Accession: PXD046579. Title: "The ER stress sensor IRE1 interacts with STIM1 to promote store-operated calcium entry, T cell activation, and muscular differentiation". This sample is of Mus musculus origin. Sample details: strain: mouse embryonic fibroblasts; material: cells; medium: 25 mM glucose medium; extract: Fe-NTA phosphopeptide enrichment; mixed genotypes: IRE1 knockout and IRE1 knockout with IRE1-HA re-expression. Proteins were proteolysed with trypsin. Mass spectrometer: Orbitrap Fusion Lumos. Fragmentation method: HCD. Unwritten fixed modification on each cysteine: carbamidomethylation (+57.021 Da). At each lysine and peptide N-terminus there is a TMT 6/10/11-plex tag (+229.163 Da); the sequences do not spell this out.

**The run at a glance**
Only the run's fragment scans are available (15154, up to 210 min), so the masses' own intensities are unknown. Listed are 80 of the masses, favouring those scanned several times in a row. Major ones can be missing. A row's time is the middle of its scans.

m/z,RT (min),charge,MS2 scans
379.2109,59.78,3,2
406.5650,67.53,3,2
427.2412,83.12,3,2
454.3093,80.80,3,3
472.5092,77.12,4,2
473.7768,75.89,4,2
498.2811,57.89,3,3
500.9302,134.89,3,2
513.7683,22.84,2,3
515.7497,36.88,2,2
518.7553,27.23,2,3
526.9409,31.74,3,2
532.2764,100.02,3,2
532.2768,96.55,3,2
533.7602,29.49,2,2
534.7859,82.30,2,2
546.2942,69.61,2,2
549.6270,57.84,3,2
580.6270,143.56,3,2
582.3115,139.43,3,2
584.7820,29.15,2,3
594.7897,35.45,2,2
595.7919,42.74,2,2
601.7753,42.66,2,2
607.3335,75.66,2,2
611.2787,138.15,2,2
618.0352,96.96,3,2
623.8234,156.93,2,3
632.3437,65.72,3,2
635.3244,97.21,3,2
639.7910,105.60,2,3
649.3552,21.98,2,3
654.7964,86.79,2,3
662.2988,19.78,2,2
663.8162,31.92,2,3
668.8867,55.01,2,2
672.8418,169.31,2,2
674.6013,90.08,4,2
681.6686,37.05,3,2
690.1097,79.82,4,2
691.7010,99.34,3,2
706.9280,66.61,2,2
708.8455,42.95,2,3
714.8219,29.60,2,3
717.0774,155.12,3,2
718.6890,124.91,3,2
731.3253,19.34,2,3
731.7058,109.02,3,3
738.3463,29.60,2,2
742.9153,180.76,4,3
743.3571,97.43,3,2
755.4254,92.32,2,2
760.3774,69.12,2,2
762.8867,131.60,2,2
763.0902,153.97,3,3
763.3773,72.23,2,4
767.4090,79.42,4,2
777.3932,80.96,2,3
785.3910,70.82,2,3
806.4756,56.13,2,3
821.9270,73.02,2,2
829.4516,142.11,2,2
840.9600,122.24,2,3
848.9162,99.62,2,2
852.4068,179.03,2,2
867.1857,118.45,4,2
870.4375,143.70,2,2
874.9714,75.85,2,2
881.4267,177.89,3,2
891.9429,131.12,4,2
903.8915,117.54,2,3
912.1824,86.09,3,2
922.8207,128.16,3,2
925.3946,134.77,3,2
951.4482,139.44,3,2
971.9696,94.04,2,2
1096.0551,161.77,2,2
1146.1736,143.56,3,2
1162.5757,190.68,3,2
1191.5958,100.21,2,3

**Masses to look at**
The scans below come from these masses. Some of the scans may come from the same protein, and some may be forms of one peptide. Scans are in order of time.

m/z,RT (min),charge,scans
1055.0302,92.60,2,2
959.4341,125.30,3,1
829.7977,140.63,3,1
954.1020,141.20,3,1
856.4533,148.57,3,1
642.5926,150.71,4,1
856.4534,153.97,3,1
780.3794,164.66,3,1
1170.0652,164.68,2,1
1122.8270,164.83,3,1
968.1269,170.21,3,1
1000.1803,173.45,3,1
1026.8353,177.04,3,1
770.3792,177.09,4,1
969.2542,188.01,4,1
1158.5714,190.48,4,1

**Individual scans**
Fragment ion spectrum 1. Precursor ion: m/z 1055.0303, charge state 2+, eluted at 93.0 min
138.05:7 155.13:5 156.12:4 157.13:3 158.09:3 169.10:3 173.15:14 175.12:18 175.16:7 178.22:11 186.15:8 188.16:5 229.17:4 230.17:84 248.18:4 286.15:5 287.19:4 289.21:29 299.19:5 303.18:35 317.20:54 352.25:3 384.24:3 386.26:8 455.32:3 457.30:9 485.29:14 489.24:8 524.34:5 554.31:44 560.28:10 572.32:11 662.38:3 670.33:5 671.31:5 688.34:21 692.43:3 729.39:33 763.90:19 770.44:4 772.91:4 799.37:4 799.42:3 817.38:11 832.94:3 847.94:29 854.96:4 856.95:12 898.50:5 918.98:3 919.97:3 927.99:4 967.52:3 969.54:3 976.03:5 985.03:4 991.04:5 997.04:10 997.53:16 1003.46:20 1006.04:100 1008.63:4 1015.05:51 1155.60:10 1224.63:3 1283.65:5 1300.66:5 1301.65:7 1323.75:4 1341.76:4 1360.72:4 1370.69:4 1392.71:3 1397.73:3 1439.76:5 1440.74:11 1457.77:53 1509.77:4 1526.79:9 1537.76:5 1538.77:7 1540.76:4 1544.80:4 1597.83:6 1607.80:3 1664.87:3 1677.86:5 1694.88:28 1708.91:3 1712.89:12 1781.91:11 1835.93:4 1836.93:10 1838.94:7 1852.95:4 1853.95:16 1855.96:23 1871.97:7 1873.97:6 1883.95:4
Ranked matches:
1. SPAS[+79.9663]PKWEQAGEQR (very high, 99%)
Peak identities: 175.12 = y(1); 303.18 = y(2); 489.24 = y(4); 560.28 = y(5); 688.34 = y(6); 817.38 = y(7); 1003.46 = y(8); 1360.72 = y(9); 1457.77 = y(10); 729.39 = y(10)++; 317.20 = b(1); 485.29 = b(3); 1677.86 = b(11); 158.09 = y(1)-NH3; 286.15 = y(2)-NH3; 670.33 = y(6)-H2O; 671.31 = y(6)-NH3; 799.37 = y(7)-H2O; 1439.76 = y(10)-H2O; 1440.74 = y(10)-NH3; 1526.79 = y(11)-H3PO4; 763.90 = y(11)-H3PO4++; 1597.83 = y(12)-H3PO4; 799.42 = y(12)-H3PO4++; 1694.88 = y(13)-H3PO4; 847.94 = y(13)-H3PO4++; 554.31 = b(4)-H3PO4; 1008.63 = b(6)-H3PO4; 1323.75 = b(8)-H3PO4; 662.38 = b(8)-H3PO4++; 1708.91 = b(12)-H3PO4; 854.96 = b(12)-H3PO4++; 289.21 = a(1); 386.26 = a(2); 457.30 = a(3); 1006.04 = p-H3PO4++; 169.10 = internal-PA; 455.32 = internal-PK; 770.44 = internal-PKWE; 898.50 = internal-PKWEQ; 969.54 = internal-PKWEQA; 230.17 = cleaved tag

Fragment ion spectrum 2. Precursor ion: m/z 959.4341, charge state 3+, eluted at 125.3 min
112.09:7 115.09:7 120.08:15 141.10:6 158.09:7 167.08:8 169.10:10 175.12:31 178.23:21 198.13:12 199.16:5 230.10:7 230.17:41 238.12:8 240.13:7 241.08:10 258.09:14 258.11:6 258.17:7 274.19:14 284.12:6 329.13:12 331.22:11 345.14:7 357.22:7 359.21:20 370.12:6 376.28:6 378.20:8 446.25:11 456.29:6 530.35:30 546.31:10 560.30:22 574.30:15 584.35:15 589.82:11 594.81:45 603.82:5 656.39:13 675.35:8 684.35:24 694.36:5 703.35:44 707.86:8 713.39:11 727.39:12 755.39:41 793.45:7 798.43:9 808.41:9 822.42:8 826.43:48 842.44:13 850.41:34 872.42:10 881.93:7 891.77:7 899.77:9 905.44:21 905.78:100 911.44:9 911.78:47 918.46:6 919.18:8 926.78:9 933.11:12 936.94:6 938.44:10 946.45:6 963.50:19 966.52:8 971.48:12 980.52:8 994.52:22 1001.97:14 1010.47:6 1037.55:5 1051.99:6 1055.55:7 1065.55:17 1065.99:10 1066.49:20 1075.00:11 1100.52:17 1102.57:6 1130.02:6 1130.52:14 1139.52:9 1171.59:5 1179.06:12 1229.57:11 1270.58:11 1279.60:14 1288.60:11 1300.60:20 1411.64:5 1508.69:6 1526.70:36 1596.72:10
Ranked matches:
1. ESQEFLRS[+79.9663]PEAEEEEEQVM[+15.9949]VR (very high, 99%)
Peak identities: 175.12 = y(1); 274.19 = y(2); 359.21 = b(1); 446.25 = b(2); 574.30 = b(3); 703.35 = b(4); 850.41 = b(5); 963.50 = b(6); 560.30 = b(7)++; 158.09 = y(1)-NH3; 357.22 = y(3)-CH4SO; 456.29 = y(4)-CH4SO; 584.35 = y(5)-CH4SO; 713.39 = y(6)-CH4SO; 842.44 = y(7)-CH4SO; 971.48 = y(8)-CH4SO; 1100.52 = y(9)-CH4SO; 1229.57 = y(10)-CH4SO; 1300.60 = y(11)-CH4SO; 1526.70 = y(13)-CH4SO; 1102.57 = b(7)-NH3; 594.81 = b(8)-H3PO4++; 707.86 = b(10)-H3PO4++; 872.42 = b(13)-H3PO4++; 936.94 = b(14)-H3PO4++; 1065.99 = b(16)-H3PO4++; 1130.02 = b(17)-H3PO4++; 331.22 = a(1); 546.31 = a(3); 675.35 = a(4); 822.42 = a(5); 926.78 = p-H3PO4+++; 345.14 = internal-SQE; 112.09 = imm(R-NH3); 120.08 = imm(F); 230.17 = cleaved tag; 1066.49 = b(16)-H3PO4++ isotope; 1130.52 = b(17)-H3PO4++ isotope

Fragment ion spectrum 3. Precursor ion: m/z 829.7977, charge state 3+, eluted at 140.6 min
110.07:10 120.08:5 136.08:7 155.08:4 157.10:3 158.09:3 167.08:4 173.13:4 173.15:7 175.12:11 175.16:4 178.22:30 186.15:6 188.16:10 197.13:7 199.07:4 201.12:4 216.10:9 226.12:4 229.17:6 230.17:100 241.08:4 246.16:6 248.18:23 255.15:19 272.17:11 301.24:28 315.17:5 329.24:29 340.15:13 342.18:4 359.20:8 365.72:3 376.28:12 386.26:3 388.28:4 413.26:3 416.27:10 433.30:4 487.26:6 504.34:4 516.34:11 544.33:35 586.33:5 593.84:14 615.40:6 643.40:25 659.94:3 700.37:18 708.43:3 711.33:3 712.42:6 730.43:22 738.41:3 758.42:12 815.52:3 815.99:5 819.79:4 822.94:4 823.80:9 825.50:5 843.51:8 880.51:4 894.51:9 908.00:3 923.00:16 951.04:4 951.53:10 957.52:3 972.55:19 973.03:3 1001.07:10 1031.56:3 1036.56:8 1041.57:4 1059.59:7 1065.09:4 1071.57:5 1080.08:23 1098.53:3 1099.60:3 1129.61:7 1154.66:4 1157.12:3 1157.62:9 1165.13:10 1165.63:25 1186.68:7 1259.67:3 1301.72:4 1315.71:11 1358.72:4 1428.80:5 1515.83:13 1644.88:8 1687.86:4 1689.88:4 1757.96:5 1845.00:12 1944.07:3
Ranked matches:
1. VSQVSLESLEKENVQSPR (very high, 99%)
Peak identities: 175.12 = y(1); 272.17 = y(2); 359.20 = y(3); 487.26 = y(4); 586.33 = y(5); 700.37 = y(6); 1186.68 = y(8); 593.84 = y(8)++; 1315.71 = y(9); 1428.80 = y(10); 1515.83 = y(11); 758.42 = y(11)++; 1644.88 = y(12); 822.94 = y(12)++; 1757.96 = y(13); 1845.00 = y(14); 923.00 = y(14)++; 1944.07 = y(15); 1036.56 = y(16)++; 1080.08 = y(17)++; 329.24 = b(1); 416.27 = b(2); 544.33 = b(3); 643.40 = b(4); 730.43 = b(5); 843.51 = b(6); 972.55 = b(7); 1059.59 = b(8); 1301.72 = b(10); 894.51 = b(12)++; 951.53 = b(13)++; 1001.07 = b(14)++; 1065.09 = b(15)++; 158.09 = y(1)-NH3; 255.15 = y(2)-NH3; 342.18 = y(3)-NH3; 1071.57 = y(17)-NH3++; 712.42 = b(5)-H2O; 825.50 = b(6)-H2O; 1041.57 = b(8)-H2O; 1154.66 = b(9)-H2O; 1099.60 = b(16)-H2O++; 301.24 = a(1); 388.28 = a(2); 516.34 = a(3); 615.40 = a(4); 815.52 = a(6); 823.80 = p-H2O+++; 173.13 = internal-SL-CO; 201.12 = internal-SL; 216.10 = internal-SQ; 315.17 = internal-SQV; 230.17 = cleaved tag

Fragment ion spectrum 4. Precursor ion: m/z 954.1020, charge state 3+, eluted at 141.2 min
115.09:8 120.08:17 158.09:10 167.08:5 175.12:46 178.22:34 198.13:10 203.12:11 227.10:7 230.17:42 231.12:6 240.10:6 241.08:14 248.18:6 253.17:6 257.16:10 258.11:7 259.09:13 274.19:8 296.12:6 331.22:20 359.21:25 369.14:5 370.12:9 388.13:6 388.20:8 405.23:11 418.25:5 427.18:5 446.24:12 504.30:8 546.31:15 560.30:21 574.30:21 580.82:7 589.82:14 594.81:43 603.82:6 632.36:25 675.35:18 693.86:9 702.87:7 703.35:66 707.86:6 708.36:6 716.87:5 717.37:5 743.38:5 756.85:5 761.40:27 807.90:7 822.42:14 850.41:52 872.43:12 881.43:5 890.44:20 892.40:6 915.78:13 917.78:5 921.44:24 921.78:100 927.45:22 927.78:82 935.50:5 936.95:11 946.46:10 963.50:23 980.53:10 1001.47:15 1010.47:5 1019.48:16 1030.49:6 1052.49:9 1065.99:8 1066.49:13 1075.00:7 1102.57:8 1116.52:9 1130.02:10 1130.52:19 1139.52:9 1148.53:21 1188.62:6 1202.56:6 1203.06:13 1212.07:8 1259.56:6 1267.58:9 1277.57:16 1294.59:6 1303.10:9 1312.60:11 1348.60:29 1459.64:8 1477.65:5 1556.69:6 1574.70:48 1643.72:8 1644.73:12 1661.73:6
Compared with scan 2, this peptide measures about 16.00 Da lighter. Shared peaks include that scan's b(2), b(3), b(4), b(5), b(6), b(7)++, y(1) and y(2).
Ranked matches:
1. ESQEFLRS[+79.9663]PEAEEEEEQVMVR (very high, 99%)
Peak identities: 175.12 = y(1); 274.19 = y(2); 405.23 = y(3); 504.30 = y(4); 632.36 = y(5); 761.40 = y(6); 890.44 = y(7); 1019.48 = y(8); 1148.53 = y(9); 1277.57 = y(10); 1348.60 = y(11); 1477.65 = y(12); 1574.70 = y(13); 359.21 = b(1); 446.24 = b(2); 574.30 = b(3); 703.35 = b(4); 850.41 = b(5); 963.50 = b(6); 560.30 = b(7)++; 756.85 = b(10)++; 158.09 = y(1)-NH3; 257.16 = y(2)-NH3; 388.20 = y(3)-NH3; 743.38 = y(6)-H2O; 872.43 = y(7)-H2O; 1001.47 = y(8)-H2O; 1130.52 = y(9)-H2O; 1259.56 = y(10)-H2O; 1459.64 = y(12)-H2O; 1556.69 = y(13)-H2O; 1643.72 = y(14)-H3PO4; 1030.49 = y(17)-H3PO4++; 1202.56 = y(20)-H3PO4++; 1102.57 = b(7)-NH3; 1188.62 = b(8)-H3PO4; 594.81 = b(8)-H3PO4++; 707.86 = b(10)-H3PO4++; 807.90 = b(12)-H3PO4++; 936.95 = b(14)-H3PO4++; 1065.99 = b(16)-H3PO4++; 1130.02 = b(17)-H3PO4++; 331.22 = a(1); 418.25 = a(2); 546.31 = a(3); 675.35 = a(4); 822.42 = a(5); 935.50 = a(6); 921.44 = p-H3PO4+++; 203.12 = internal-VM-CO; 227.10 = internal-PE; 231.12 = internal-VM; 240.10 = internal-QE-H2O; 241.08 = internal-EE-H2O; 258.11 = internal-QE; 259.09 = internal-EE; 370.12 = internal-EEE-H2O; 388.13 = internal-EEE; 427.18 = internal-PEAE; 120.08 = imm(F); 230.17 = cleaved tag; 708.36 = b(10)-H3PO4++ isotope; 1066.49 = b(16)-H3PO4++ isotope; 1203.06 = y(20)-H3PO4++ isotope; 1644.73 = y(14)-H3PO4 isotope

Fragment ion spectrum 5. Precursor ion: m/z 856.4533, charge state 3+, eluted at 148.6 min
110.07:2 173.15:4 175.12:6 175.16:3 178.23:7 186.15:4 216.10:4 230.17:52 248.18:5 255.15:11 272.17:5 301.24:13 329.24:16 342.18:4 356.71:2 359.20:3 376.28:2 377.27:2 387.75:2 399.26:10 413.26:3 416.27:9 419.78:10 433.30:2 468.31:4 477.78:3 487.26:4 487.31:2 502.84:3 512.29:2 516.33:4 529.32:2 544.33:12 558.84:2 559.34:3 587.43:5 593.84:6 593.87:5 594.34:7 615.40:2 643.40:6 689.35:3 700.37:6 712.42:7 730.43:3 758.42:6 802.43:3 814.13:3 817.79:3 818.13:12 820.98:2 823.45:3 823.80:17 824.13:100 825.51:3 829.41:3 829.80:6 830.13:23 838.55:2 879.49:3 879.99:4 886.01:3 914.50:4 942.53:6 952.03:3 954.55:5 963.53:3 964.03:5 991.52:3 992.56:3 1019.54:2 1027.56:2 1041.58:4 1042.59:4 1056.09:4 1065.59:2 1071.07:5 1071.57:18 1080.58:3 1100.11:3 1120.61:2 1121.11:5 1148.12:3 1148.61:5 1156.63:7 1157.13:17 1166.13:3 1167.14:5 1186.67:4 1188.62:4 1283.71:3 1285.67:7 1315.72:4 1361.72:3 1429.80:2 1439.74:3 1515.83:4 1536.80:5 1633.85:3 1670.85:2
Against scan 3, this peptide measures about 79.97 Da heavier. The peaks in common include scan 3's y(3), y(4), y(6), y(8), y(8)++, y(9), y(11) and y(11)++. Moved by the same mass, divided by the ion's charge: that scan's b(13)++ to 991.52.
Ranked matches:
1. VSQVS[+79.9663]LESLEKENVQSPR (very high, 99%)
Peak identities: 175.12 = y(1); 272.17 = y(2); 359.20 = y(3); 487.26 = y(4); 700.37 = y(6); 829.41 = y(7); 1186.67 = y(8); 593.84 = y(8)++; 1315.72 = y(9); 1515.83 = y(11); 758.42 = y(11)++; 879.49 = y(13)++; 329.24 = b(1); 416.27 = b(2); 544.33 = b(3); 643.40 = b(4); 991.52 = b(13)++; 255.15 = y(2)-NH3; 342.18 = y(3)-NH3; 963.53 = y(15)-H3PO4++; 1027.56 = y(16)-H3PO4++; 1071.07 = y(17)-H3PO4++; 712.42 = b(5)-H3PO4; 825.51 = b(6)-H3PO4; 954.55 = b(7)-H3PO4; 1041.58 = b(8)-H3PO4; 1283.71 = b(10)-H3PO4; 820.98 = b(11)-H3PO4++; 942.53 = b(13)-H3PO4++; 1056.09 = b(15)-H3PO4++; 1188.62 = b(17)-NH3++; 301.24 = a(1); 516.33 = a(3); 615.40 = a(4); 823.80 = p-H3PO4+++; 230.17 = cleaved tag; 594.34 = y(8)++ isotope; 879.99 = y(13)++ isotope; 964.03 = y(15)-H3PO4++ isotope; 1042.59 = b(8)-H3PO4 isotope
Probable co-eluting peptide: KPPGPPPGPPPPQVLQMYGR (3+), giving 838.55 = b(4); 1285.67 = y(11); 1439.74 = y(13); 1536.80 = y(14); 1633.85 = y(15)

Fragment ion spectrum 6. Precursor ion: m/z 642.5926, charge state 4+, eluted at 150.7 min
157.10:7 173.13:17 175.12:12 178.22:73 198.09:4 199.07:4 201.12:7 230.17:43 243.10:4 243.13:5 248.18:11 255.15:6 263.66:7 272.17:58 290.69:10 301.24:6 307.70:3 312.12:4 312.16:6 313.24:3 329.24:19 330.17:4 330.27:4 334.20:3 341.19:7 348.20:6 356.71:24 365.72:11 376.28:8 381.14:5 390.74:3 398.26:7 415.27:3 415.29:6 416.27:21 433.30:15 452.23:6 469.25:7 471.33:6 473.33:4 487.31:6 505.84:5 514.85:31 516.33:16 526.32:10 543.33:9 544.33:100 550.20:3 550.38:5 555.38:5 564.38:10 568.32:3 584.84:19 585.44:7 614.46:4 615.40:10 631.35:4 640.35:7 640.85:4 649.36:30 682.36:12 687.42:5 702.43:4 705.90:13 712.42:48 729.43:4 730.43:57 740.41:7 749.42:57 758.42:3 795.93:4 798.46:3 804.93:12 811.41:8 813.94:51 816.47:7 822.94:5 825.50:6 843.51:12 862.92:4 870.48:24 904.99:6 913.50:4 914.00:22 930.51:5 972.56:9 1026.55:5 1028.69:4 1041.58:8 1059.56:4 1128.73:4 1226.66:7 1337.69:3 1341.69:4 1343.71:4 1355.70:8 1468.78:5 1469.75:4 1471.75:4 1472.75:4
Same neutral mass as scan 5, in a different charge state, but 2 min later. A modification may sit on another residue here, which would move the fragments between the two sites. Recurring here: scan 5's b(1), b(2), b(3), y(1) and y(2).
Ranked matches:
1. VSQVSLESLEKENVQS[+79.9663]PR (very high, 99%)
Peak identities: 175.12 = y(1); 272.17 = y(2); 862.92 = y(12)++; 329.24 = b(1); 416.27 = b(2); 544.33 = b(3); 730.43 = b(5); 843.51 = b(6); 972.56 = b(7); 255.15 = y(2)-NH3; 341.19 = y(3)-H3PO4; 469.25 = y(4)-H3PO4; 550.20 = y(4)-NH3; 568.32 = y(5)-H3PO4; 682.36 = y(6)-H3PO4; 811.41 = y(7)-H3PO4; 584.84 = y(8)-H3PO4++; 649.36 = y(9)-H3PO4++; 705.90 = y(10)-H3PO4++; 749.42 = y(11)-H3PO4++; 813.94 = y(12)-H3PO4++; 870.48 = y(13)-H3PO4++; 914.00 = y(14)-H3PO4++; 398.26 = b(2)-H2O; 526.32 = b(3)-H2O; 712.42 = b(5)-H2O; 825.50 = b(6)-H2O; 1041.58 = b(8)-H2O; 301.24 = a(1); 516.33 = a(3); 702.43 = a(5); 173.13 = internal-SL-CO; 201.12 = internal-SL; 243.13 = internal-LE; 312.16 = internal-SLE-H2O; 330.17 = internal-SLE; 487.31 = internal-EK; 687.42 = internal-SLEK; 729.43 = internal-LEKE; 230.17 = cleaved tag

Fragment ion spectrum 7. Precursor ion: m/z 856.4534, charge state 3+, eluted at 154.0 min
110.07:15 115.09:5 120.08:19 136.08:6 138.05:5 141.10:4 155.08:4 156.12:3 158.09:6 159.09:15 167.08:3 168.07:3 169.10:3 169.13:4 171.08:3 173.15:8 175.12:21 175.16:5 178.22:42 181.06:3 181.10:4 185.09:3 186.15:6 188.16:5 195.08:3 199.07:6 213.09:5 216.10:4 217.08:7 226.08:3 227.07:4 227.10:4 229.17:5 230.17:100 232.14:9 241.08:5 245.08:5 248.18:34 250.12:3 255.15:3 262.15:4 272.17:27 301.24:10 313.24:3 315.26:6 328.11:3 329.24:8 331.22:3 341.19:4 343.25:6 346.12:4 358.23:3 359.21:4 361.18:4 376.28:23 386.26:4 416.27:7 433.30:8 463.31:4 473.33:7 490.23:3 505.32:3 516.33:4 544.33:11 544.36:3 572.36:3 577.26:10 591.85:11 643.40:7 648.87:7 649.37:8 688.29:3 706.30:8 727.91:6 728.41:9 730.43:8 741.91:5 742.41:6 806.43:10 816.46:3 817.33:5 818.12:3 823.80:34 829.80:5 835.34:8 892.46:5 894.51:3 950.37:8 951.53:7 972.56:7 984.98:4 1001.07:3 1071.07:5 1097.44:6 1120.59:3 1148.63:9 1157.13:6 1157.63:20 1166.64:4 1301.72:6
Same precursor as scan 5, but 5 min later. A modification may sit on another residue here, which would move the fragments between the two sites. The peaks in common include scan 5's b(1), b(2), b(3), b(4), y(1) and y(2).
Ranked matches:
1. VSQVSLESLEKENVQS[+79.9663]PR (very high, 99%)
Peak identities: 175.12 = y(1); 272.17 = y(2); 329.24 = b(1); 416.27 = b(2); 544.33 = b(3); 643.40 = b(4); 730.43 = b(5); 972.56 = b(7); 1301.72 = b(10); 894.51 = b(12)++; 951.53 = b(13)++; 1001.07 = b(14)++; 158.09 = y(1)-NH3; 255.15 = y(2)-NH3; 341.19 = y(3)-H3PO4; 1071.07 = y(17)-H3PO4++; 301.24 = a(1); 516.33 = a(3); 823.80 = p-H3PO4+++; 230.17 = cleaved tag

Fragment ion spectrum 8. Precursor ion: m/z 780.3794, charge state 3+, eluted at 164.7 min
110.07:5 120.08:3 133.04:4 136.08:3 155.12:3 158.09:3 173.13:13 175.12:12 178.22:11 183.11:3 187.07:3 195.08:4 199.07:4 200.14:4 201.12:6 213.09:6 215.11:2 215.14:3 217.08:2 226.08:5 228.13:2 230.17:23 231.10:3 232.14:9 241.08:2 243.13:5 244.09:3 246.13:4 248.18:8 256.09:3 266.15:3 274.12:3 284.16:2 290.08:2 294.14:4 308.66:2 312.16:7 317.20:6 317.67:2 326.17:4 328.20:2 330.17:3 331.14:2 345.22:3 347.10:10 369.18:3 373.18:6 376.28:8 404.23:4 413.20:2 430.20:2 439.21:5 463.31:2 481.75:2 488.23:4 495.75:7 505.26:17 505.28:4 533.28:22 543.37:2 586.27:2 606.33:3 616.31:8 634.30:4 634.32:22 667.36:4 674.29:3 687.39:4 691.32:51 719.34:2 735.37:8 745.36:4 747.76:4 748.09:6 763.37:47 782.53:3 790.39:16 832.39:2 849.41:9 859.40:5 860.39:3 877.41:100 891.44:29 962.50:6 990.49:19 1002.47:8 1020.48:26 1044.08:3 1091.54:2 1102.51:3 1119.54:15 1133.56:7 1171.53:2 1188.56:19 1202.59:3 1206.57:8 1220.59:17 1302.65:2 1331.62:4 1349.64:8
Ranked matches:
1. SSETENIESLETVGECLGR (very high, 99%)
Peak identities: 175.12 = y(1); 232.14 = y(2); 345.22 = y(3); 505.26 = y(4); 634.30 = y(5); 691.32 = y(6); 790.39 = y(7); 891.44 = y(8); 1020.48 = y(9); 1133.56 = y(10); 1220.59 = y(11); 1349.64 = y(12); 317.20 = b(1); 404.23 = b(2); 533.28 = b(3); 634.32 = b(4); 763.37 = b(5); 877.41 = b(6); 990.49 = b(7); 1119.54 = b(8); 1206.57 = b(9); 158.09 = y(1)-NH3; 215.11 = y(2)-NH3; 328.20 = y(3)-NH3; 488.23 = y(4)-NH3; 674.29 = y(6)-NH3; 1002.47 = y(9)-H2O; 1202.59 = y(11)-H2O; 1331.62 = y(12)-H2O; 616.31 = b(4)-H2O; 745.36 = b(5)-H2O; 859.40 = b(6)-H2O; 860.39 = b(6)-NH3; 1102.51 = b(8)-NH3; 1188.56 = b(9)-H2O; 505.28 = a(3); 606.33 = a(4); 735.37 = a(5); 849.41 = a(6); 962.50 = a(7); 1091.54 = a(8); 173.13 = internal-SL-CO; 183.11 = internal-SL-H2O; 187.07 = internal-GE; 199.07 = internal-SE-H2O; 200.14 = internal-NI-CO; 201.12 = internal-SL; 213.09 = internal-ET-H2O; 215.14 = internal-IE-CO; 217.08 = internal-SE; 226.08 = internal-EN-H2O; 228.13 = internal-NI; 231.10 = internal-ET; 243.13 = internal-IE; 244.09 = internal-EN; 246.13 = internal-CL-CO; 274.12 = internal-CL; 290.08 = internal-EC; 312.16 = internal-IES-H2O; 330.17 = internal-IES; 331.14 = internal-CLG; 347.10 = internal-GEC; 133.04 = imm(C(cam)); 230.17 = cleaved tag

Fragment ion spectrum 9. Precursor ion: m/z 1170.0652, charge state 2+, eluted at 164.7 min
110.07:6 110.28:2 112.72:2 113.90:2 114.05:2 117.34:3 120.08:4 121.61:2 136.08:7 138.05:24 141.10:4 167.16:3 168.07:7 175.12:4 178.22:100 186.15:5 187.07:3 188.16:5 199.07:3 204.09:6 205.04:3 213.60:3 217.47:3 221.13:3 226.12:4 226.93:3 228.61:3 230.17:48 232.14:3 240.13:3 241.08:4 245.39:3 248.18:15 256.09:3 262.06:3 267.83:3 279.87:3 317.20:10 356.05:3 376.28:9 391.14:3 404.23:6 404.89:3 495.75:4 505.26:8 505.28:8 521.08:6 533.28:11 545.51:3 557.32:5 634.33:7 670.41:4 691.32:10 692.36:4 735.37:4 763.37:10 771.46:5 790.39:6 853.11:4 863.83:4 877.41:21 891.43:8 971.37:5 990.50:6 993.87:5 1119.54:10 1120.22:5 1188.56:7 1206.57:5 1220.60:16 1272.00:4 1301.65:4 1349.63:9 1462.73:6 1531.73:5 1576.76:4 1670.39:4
Same neutral mass as scan 8, in a different charge state and at about the same time. The peaks in common include that scan's y(1), y(2), y(4), y(6), y(7), y(8), y(11) and y(12).
Ranked matches:
1. SSETENIESLETVGECLGR (very high, 99%)
Peak identities: 175.12 = y(1); 232.14 = y(2); 505.26 = y(4); 691.32 = y(6); 790.39 = y(7); 891.43 = y(8); 1220.60 = y(11); 1349.63 = y(12); 1462.73 = y(13); 1576.76 = y(14); 317.20 = b(1); 404.23 = b(2); 533.28 = b(3); 634.33 = b(4); 763.37 = b(5); 877.41 = b(6); 990.50 = b(7); 1119.54 = b(8); 1206.57 = b(9); 1188.56 = b(9)-H2O; 1301.65 = b(10)-H2O; 1531.73 = b(12)-H2O; 505.28 = a(3); 735.37 = a(5); 230.17 = cleaved tag

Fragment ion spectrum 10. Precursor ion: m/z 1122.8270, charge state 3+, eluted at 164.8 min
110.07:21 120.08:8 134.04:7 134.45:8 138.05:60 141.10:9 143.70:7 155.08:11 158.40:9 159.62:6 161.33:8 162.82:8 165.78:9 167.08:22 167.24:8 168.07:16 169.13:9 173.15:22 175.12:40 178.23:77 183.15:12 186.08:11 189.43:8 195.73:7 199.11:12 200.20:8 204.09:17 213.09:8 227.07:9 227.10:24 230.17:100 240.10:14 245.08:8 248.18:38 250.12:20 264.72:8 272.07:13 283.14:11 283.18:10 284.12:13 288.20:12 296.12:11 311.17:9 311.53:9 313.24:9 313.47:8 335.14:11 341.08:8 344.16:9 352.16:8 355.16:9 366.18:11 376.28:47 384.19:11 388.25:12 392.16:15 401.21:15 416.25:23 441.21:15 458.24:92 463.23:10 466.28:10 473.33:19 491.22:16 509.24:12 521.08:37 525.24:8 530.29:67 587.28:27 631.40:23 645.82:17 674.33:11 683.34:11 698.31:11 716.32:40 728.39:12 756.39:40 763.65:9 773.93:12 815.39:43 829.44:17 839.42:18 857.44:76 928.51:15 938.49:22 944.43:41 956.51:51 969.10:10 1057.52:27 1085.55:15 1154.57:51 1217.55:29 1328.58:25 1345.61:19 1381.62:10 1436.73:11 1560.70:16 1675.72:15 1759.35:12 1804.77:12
Ranked matches:
1. WNPETVES[+79.9663]PGGVEDSQQCLEVEEGPER (very high, 99%)
Peak identities: 175.12 = y(1); 401.21 = y(3); 458.24 = y(4); 587.28 = y(5); 716.32 = y(6); 815.39 = y(7); 944.43 = y(8); 1057.52 = y(9); 1217.55 = y(10); 1345.61 = y(11); 1560.70 = y(13); 1675.72 = y(14); 1804.77 = y(15); 416.25 = b(1); 530.29 = b(2); 756.39 = b(4); 857.44 = b(5); 956.51 = b(6); 1085.55 = b(7); 384.19 = y(3)-NH3; 441.21 = y(4)-NH3; 698.31 = y(6)-H2O; 1328.58 = y(11)-NH3; 839.42 = b(5)-H2O; 938.49 = b(6)-H2O; 1154.57 = b(8)-H3PO4; 388.25 = a(1); 728.39 = a(4); 829.44 = a(5); 928.51 = a(6); 155.08 = internal-PG; 199.11 = internal-PE-CO; 227.07 = internal-ED-H2O; 227.10 = internal-PE; 245.08 = internal-ED; 284.12 = internal-EGP; 311.17 = internal-PGGV; 344.16 = internal-SQQ; 230.17 = cleaved tag

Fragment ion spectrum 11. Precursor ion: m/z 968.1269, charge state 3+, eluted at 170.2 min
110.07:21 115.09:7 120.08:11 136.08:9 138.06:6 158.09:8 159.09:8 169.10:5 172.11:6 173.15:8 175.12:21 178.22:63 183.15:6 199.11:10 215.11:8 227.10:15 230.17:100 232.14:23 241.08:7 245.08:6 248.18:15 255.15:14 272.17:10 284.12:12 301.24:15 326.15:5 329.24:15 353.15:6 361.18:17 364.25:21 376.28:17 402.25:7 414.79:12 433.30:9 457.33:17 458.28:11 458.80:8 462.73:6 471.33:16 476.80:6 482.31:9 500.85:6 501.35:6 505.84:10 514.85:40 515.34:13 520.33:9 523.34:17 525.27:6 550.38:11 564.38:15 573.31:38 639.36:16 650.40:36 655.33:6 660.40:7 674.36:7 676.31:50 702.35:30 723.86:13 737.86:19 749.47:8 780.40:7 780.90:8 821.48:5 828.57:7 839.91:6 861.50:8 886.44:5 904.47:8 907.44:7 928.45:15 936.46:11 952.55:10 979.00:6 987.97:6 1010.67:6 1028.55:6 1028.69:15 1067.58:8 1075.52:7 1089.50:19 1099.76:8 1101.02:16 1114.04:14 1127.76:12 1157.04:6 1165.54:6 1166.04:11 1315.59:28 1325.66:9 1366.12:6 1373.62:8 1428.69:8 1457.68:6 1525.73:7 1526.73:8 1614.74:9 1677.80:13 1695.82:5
Ranked matches:
1. VEDEPEFGRGEIPEGLQDWEEGR (very high, 99%)
Peak identities: 175.12 = y(1); 232.14 = y(2); 361.18 = y(3); 676.31 = y(5); 1089.50 = y(9); 1315.59 = y(11); 1428.69 = y(12); 1614.74 = y(14); 987.97 = y(17)++; 1101.02 = y(19)++; 1165.54 = y(20)++; 329.24 = b(1); 458.28 = b(2); 573.31 = b(3); 702.35 = b(4); 928.45 = b(6); 1075.52 = b(7); 737.86 = b(11)++; 907.44 = b(14)++; 1114.04 = b(18)++; 158.09 = y(1)-NH3; 215.11 = y(2)-NH3; 1157.04 = y(20)-NH3++; 1457.68 = b(11)-NH3; 301.24 = a(1); 674.36 = a(4); 284.12 = internal-PEG; 525.27 = internal-PEGLQ; 120.08 = imm(F); 159.09 = imm(W); 230.17 = cleaved tag; 1166.04 = y(20)++ isotope

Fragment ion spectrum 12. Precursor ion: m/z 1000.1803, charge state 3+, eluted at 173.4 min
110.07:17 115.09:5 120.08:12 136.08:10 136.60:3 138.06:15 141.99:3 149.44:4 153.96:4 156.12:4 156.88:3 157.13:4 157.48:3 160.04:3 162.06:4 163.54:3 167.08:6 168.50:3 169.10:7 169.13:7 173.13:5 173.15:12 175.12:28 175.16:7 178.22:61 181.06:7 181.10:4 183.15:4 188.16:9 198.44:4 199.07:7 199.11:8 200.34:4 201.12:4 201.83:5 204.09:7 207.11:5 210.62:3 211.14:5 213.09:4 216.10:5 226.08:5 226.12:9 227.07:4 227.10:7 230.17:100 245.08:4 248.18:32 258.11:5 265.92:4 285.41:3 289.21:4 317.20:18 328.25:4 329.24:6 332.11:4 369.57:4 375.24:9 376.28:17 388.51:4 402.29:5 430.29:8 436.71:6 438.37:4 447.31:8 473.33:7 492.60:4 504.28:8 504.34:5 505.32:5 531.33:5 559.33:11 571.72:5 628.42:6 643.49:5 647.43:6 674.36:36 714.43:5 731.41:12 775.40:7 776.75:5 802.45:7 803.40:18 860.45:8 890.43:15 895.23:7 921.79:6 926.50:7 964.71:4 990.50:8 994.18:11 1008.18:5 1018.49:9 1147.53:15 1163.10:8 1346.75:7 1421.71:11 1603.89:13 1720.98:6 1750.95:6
Ranked matches:
1. SLEDESQETFGSLEKENLESLR (very high, 99%)
Peak identities: 175.12 = y(1); 375.24 = y(3); 504.28 = y(4); 731.41 = y(6); 860.45 = y(7); 1346.75 = y(9); 1603.89 = y(12); 802.45 = y(12)++; 1750.95 = y(13); 926.50 = y(14)++; 1163.10 = y(18)++; 317.20 = b(1); 430.29 = b(2); 559.33 = b(3); 674.36 = b(4); 803.40 = b(5); 890.43 = b(6); 1018.49 = b(7); 1147.53 = b(8); 289.21 = a(1); 402.29 = a(2); 531.33 = a(3); 775.40 = a(5); 990.50 = a(7); 994.18 = p-H2O+++; 332.11 = internal-DES; 120.08 = imm(F); 230.17 = cleaved tag

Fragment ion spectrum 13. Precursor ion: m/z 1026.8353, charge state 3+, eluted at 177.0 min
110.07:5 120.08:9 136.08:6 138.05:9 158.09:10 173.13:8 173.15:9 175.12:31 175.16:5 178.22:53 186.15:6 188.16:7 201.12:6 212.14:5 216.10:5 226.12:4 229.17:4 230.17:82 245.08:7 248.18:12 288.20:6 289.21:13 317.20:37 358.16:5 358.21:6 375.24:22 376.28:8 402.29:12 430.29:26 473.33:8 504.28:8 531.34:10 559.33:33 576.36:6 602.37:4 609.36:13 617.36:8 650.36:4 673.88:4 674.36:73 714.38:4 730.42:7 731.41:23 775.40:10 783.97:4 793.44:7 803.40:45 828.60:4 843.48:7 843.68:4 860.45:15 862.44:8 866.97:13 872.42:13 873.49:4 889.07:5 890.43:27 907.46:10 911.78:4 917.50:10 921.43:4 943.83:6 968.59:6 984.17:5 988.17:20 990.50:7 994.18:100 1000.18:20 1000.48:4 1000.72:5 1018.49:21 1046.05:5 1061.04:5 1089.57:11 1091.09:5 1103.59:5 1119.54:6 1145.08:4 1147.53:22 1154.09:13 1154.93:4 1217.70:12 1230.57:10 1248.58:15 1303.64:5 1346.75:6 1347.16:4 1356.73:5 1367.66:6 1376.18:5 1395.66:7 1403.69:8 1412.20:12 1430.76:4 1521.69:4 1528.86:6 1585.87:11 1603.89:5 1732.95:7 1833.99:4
Against scan 12, this peptide measures about 79.96 Da heavier. Recurring here: scan 12's b(7), b(8), y(1), y(3), y(4), y(6), y(7) and y(9).
Ranked matches:
1. SLEDESQETFGS[+79.9663]LEKENLESLR (very high, 99%)
Peak identities: 175.12 = y(1); 288.20 = y(2); 375.24 = y(3); 504.28 = y(4); 617.36 = y(5); 731.41 = y(6); 860.45 = y(7); 1217.70 = y(8); 609.36 = y(8)++; 1346.75 = y(9); 673.88 = y(9)++; 730.42 = y(10)++; 921.43 = y(21)+++; 317.20 = b(1); 430.29 = b(2); 559.33 = b(3); 674.36 = b(4); 803.40 = b(5); 890.43 = b(6); 1018.49 = b(7); 1147.53 = b(8); 1248.58 = b(9); 1395.66 = b(10); 158.09 = y(1)-NH3; 358.21 = y(3)-NH3; 714.38 = y(6)-NH3; 1528.86 = y(11)-H3PO4; 1585.87 = y(12)-H3PO4; 793.44 = y(12)-H3PO4++; 1732.95 = y(13)-H3PO4; 866.97 = y(13)-H3PO4++; 907.46 = y(13)-NH3++; 1833.99 = y(14)-H3PO4; 917.50 = y(14)-H3PO4++; 1046.05 = y(16)-H3PO4++; 1089.57 = y(17)-H3PO4++; 1154.09 = y(18)-H3PO4++; 872.42 = b(6)-H2O; 1000.48 = b(7)-H2O; 1230.57 = b(9)-H2O; 1521.69 = b(12)-H3PO4; 1061.04 = b(15)-H3PO4++; 1303.64 = b(19)-H3PO4++; 1347.16 = b(20)-H3PO4++; 289.21 = a(1); 402.29 = a(2); 531.34 = a(3); 775.40 = a(5); 862.44 = a(6); 990.50 = a(7); 1119.54 = a(8); 1367.66 = a(10); 994.18 = p-H3PO4+++; 173.13 = internal-SL-CO; 201.12 = internal-SL; 216.10 = internal-SQ; 245.08 = internal-ED; 358.16 = internal-LED; 120.08 = imm(F); 230.17 = cleaved tag

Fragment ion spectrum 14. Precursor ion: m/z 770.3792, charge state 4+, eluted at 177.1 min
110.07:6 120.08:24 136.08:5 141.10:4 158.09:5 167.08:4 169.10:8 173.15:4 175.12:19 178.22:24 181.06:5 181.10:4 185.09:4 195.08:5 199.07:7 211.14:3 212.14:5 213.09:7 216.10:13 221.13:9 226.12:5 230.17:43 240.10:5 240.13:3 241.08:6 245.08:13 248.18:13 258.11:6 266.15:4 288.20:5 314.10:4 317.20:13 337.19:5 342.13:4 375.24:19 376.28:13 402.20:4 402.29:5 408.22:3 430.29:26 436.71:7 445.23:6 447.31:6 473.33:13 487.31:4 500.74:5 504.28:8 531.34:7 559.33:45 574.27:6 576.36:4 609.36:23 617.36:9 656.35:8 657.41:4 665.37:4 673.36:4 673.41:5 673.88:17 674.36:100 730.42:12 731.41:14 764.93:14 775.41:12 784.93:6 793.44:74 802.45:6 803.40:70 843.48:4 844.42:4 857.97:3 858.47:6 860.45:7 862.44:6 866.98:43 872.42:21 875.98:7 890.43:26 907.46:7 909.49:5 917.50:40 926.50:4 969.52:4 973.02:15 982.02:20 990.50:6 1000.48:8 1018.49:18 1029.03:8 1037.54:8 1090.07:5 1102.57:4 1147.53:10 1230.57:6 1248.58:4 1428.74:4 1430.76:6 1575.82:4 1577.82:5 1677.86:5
Same neutral mass as scan 13, at another charge and at about the same time. Recurring here: that scan's y(3), y(4), y(5), y(6), y(7), y(8)++, y(9)++ and y(10)++.
Ranked matches:
1. SLEDESQETFGS[+79.9663]LEKENLESLR (very high, 99%)
Peak identities: 175.12 = y(1); 288.20 = y(2); 375.24 = y(3); 504.28 = y(4); 617.36 = y(5); 731.41 = y(6); 860.45 = y(7); 609.36 = y(8)++; 673.88 = y(9)++; 730.42 = y(10)++; 317.20 = b(1); 430.29 = b(2); 559.33 = b(3); 674.36 = b(4); 803.40 = b(5); 890.43 = b(6); 1018.49 = b(7); 1147.53 = b(8); 1248.58 = b(9); 158.09 = y(1)-NH3; 665.37 = y(9)-NH3++; 764.93 = y(11)-H3PO4++; 793.44 = y(12)-H3PO4++; 866.98 = y(13)-H3PO4++; 907.46 = y(13)-NH3++; 917.50 = y(14)-H3PO4++; 982.02 = y(15)-H3PO4++; 656.35 = b(4)-H2O; 872.42 = b(6)-H2O; 1000.48 = b(7)-H2O; 1230.57 = b(9)-H2O; 402.29 = a(2); 531.34 = a(3); 775.41 = a(5); 862.44 = a(6); 990.50 = a(7); 216.10 = internal-SQ; 240.10 = internal-QE-H2O; 245.08 = internal-ED; 258.11 = internal-QE; 487.31 = internal-EK; 120.08 = imm(F); 230.17 = cleaved tag

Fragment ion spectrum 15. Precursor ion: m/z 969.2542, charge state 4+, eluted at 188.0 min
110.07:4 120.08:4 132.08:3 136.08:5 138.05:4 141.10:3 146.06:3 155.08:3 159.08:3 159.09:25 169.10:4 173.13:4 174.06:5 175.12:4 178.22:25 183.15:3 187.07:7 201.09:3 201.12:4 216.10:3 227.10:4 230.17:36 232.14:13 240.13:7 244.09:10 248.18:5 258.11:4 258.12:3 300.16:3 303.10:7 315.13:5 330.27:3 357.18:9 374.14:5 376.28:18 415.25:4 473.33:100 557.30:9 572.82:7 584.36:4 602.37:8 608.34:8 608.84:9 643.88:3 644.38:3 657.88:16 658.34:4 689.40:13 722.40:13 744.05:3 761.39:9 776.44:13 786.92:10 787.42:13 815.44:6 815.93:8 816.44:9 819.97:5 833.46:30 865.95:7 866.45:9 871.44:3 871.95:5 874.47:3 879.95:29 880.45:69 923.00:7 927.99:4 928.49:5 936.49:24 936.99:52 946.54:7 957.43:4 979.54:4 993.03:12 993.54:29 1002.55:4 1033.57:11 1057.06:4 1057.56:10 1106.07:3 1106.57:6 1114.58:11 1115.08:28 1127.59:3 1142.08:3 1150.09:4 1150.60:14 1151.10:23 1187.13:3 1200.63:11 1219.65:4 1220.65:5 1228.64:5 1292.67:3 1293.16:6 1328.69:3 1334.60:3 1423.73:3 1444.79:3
Ranked matches:
1. GQGGEEKAVEEGELLQDAVGEAWSLGSSEPK (very high, 99%)
Peak identities: 376.28 = y(1); 473.33 = y(2); 602.37 = y(3); 689.40 = y(4); 776.44 = y(5); 833.46 = y(6); 946.54 = y(7); 1033.57 = y(8); 1219.65 = y(9); 415.25 = b(2); 658.34 = b(5); 572.82 = b(7)++; 608.34 = b(8)++; 657.88 = b(9)++; 722.40 = b(10)++; 786.92 = b(11)++; 879.95 = b(13)++; 936.49 = b(14)++; 993.03 = b(15)++; 1057.06 = b(16)++; 1114.58 = b(17)++; 1150.09 = b(18)++; 1292.67 = b(21)++; 584.36 = y(3)-H2O; 816.44 = y(6)-NH3; 927.99 = b(14)-NH3++; 1106.07 = b(17)-NH3++; 159.08 = internal-GE-CO; 173.13 = internal-SL-CO; 187.07 = internal-GE; 201.09 = internal-EA; 201.12 = internal-SL; 216.10 = internal-QD-CO; 227.10 = internal-EP; 244.09 = internal-QD; 258.11 = internal-GEA; 258.12 = internal-AW; 300.16 = internal-AVE; 315.13 = internal-QDA; 357.18 = internal-LQD; 159.09 = imm(W); 230.17 = cleaved tag; 608.84 = b(8)++ isotope; 787.42 = b(11)++ isotope; 928.49 = b(14)-NH3++ isotope; 936.99 = b(14)++ isotope; 1057.56 = b(16)++ isotope; 1106.57 = b(17)-NH3++ isotope; 1115.08 = b(17)++ isotope; 1220.65 = y(9) isotope; 1293.16 = b(21)++ isotope

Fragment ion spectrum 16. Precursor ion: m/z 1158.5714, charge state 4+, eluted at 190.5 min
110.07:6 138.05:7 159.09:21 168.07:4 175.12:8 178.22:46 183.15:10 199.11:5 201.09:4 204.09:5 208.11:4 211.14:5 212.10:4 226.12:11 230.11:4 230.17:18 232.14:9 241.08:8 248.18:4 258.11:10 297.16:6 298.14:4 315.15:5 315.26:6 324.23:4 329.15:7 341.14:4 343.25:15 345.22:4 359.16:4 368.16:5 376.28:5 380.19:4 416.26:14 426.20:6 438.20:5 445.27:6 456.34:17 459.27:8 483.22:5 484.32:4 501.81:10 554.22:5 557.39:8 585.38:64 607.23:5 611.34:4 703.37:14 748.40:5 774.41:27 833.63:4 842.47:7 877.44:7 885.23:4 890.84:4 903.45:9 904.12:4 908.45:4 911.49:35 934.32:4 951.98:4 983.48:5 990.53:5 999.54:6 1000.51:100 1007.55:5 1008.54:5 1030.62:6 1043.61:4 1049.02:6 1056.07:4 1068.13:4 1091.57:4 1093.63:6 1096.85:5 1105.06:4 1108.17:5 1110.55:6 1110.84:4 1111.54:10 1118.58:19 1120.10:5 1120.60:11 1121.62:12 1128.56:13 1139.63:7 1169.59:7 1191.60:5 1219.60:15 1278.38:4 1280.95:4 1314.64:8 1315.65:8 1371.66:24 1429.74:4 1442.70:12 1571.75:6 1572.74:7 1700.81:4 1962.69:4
Ranked matches:
1. LLEPCS[+79.9663]PIPILTDAHELQPQAEGIQEAGWQPEAGTEALGR (very high, 99%)
Peak identities: 175.12 = y(1); 232.14 = y(2); 345.22 = y(3); 416.26 = y(4); 703.37 = y(7); 774.41 = y(8); 903.45 = y(9); 1000.51 = y(10); 1128.56 = y(11); 1314.64 = y(12); 1371.66 = y(13); 1442.70 = y(14); 1571.75 = y(15); 343.25 = b(1); 456.34 = b(2); 585.38 = b(3); 842.47 = b(5); 1219.60 = b(8); 1429.74 = b(10); 1105.06 = b(17)++; 983.48 = y(10)-NH3; 1110.55 = y(11)-H2O; 1111.54 = y(11)-NH3; 911.49 = b(6)-H3PO4; 1008.54 = b(7)-H3PO4; 1121.62 = b(8)-H3PO4; 999.54 = b(16)-H3PO4++; 1056.07 = b(17)-H3PO4++; 1120.10 = b(18)-H3PO4++; 315.26 = a(1); 557.39 = a(3); 1191.60 = a(8); 183.15 = internal-PI-CO; 201.09 = internal-AE; 211.14 = internal-PI; 212.10 = internal-AGT-H2O; 226.12 = internal-QP; 230.11 = internal-AGT; 258.11 = internal-QE; 297.16 = internal-PQA; 298.14 = internal-PEA; 315.15 = internal-WQ; 324.23 = internal-IPI; 329.15 = internal-QAE; 359.16 = internal-EAGT; 380.19 = internal-HEL; 426.20 = internal-PQAE; 483.22 = internal-PQAEG; 611.34 = internal-PILTDA; 110.07 = imm(H); 159.09 = imm(W); 230.17 = cleaved tag; 1120.60 = b(18)-H3PO4++ isotope; 1315.65 = y(12) isotope; 1572.74 = y(15) isotope

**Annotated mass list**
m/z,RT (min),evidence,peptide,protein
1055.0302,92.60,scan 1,SPAS[+79.9663]PKWEQAGEQR,Nes
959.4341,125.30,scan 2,ESQEFLRS[+79.9663]PEAEEEEEQVM[+15.9949]VR,Nes
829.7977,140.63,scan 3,VSQVSLESLEKENVQSPR,Nes
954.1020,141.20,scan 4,ESQEFLRS[+79.9663]PEAEEEEEQVMVR,Nes
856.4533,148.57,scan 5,VSQVS[+79.9663]LESLEKENVQSPR,Nes
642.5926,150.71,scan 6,VSQVSLESLEKENVQS[+79.9663]PR,Nes
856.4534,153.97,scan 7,VSQVSLESLEKENVQS[+79.9663]PR,Nes
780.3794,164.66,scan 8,SSETENIESLETVGECLGR,Nes
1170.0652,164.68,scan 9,SSETENIESLETVGECLGR,Nes
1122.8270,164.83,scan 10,WNPETVES[+79.9663]PGGVEDSQQCLEVEEGPER,Nes
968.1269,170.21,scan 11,VEDEPEFGRGEIPEGLQDWEEGR,Nes
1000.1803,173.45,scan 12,SLEDESQETFGSLEKENLESLR,Nes
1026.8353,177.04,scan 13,SLEDESQETFGS[+79.9663]LEKENLESLR,Nes
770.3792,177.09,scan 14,SLEDESQETFGS[+79.9663]LEKENLESLR,Nes
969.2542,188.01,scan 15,GQGGEEKAVEEGELLQDAVGEAWSLGSSEPK,Nes
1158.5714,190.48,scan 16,LLEPCS[+79.9663]PIPILTDAHELQPQAEGIQEAGWQPEAGTEALGR,Nes

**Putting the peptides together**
- Scans 1, 2, 3, 4, 5, 6, 7, 8, 9, 10, 11, 12, 13, 14, 15 and 16: 9 peptides of Nestin (Nes, Q6P5H2). These scans cover residues 879-896, 956-976, 1010-1031, 1106-1124, 1181-1207, 1264-1294, 1476-1538 and 1562-1575 of its 1864 residues.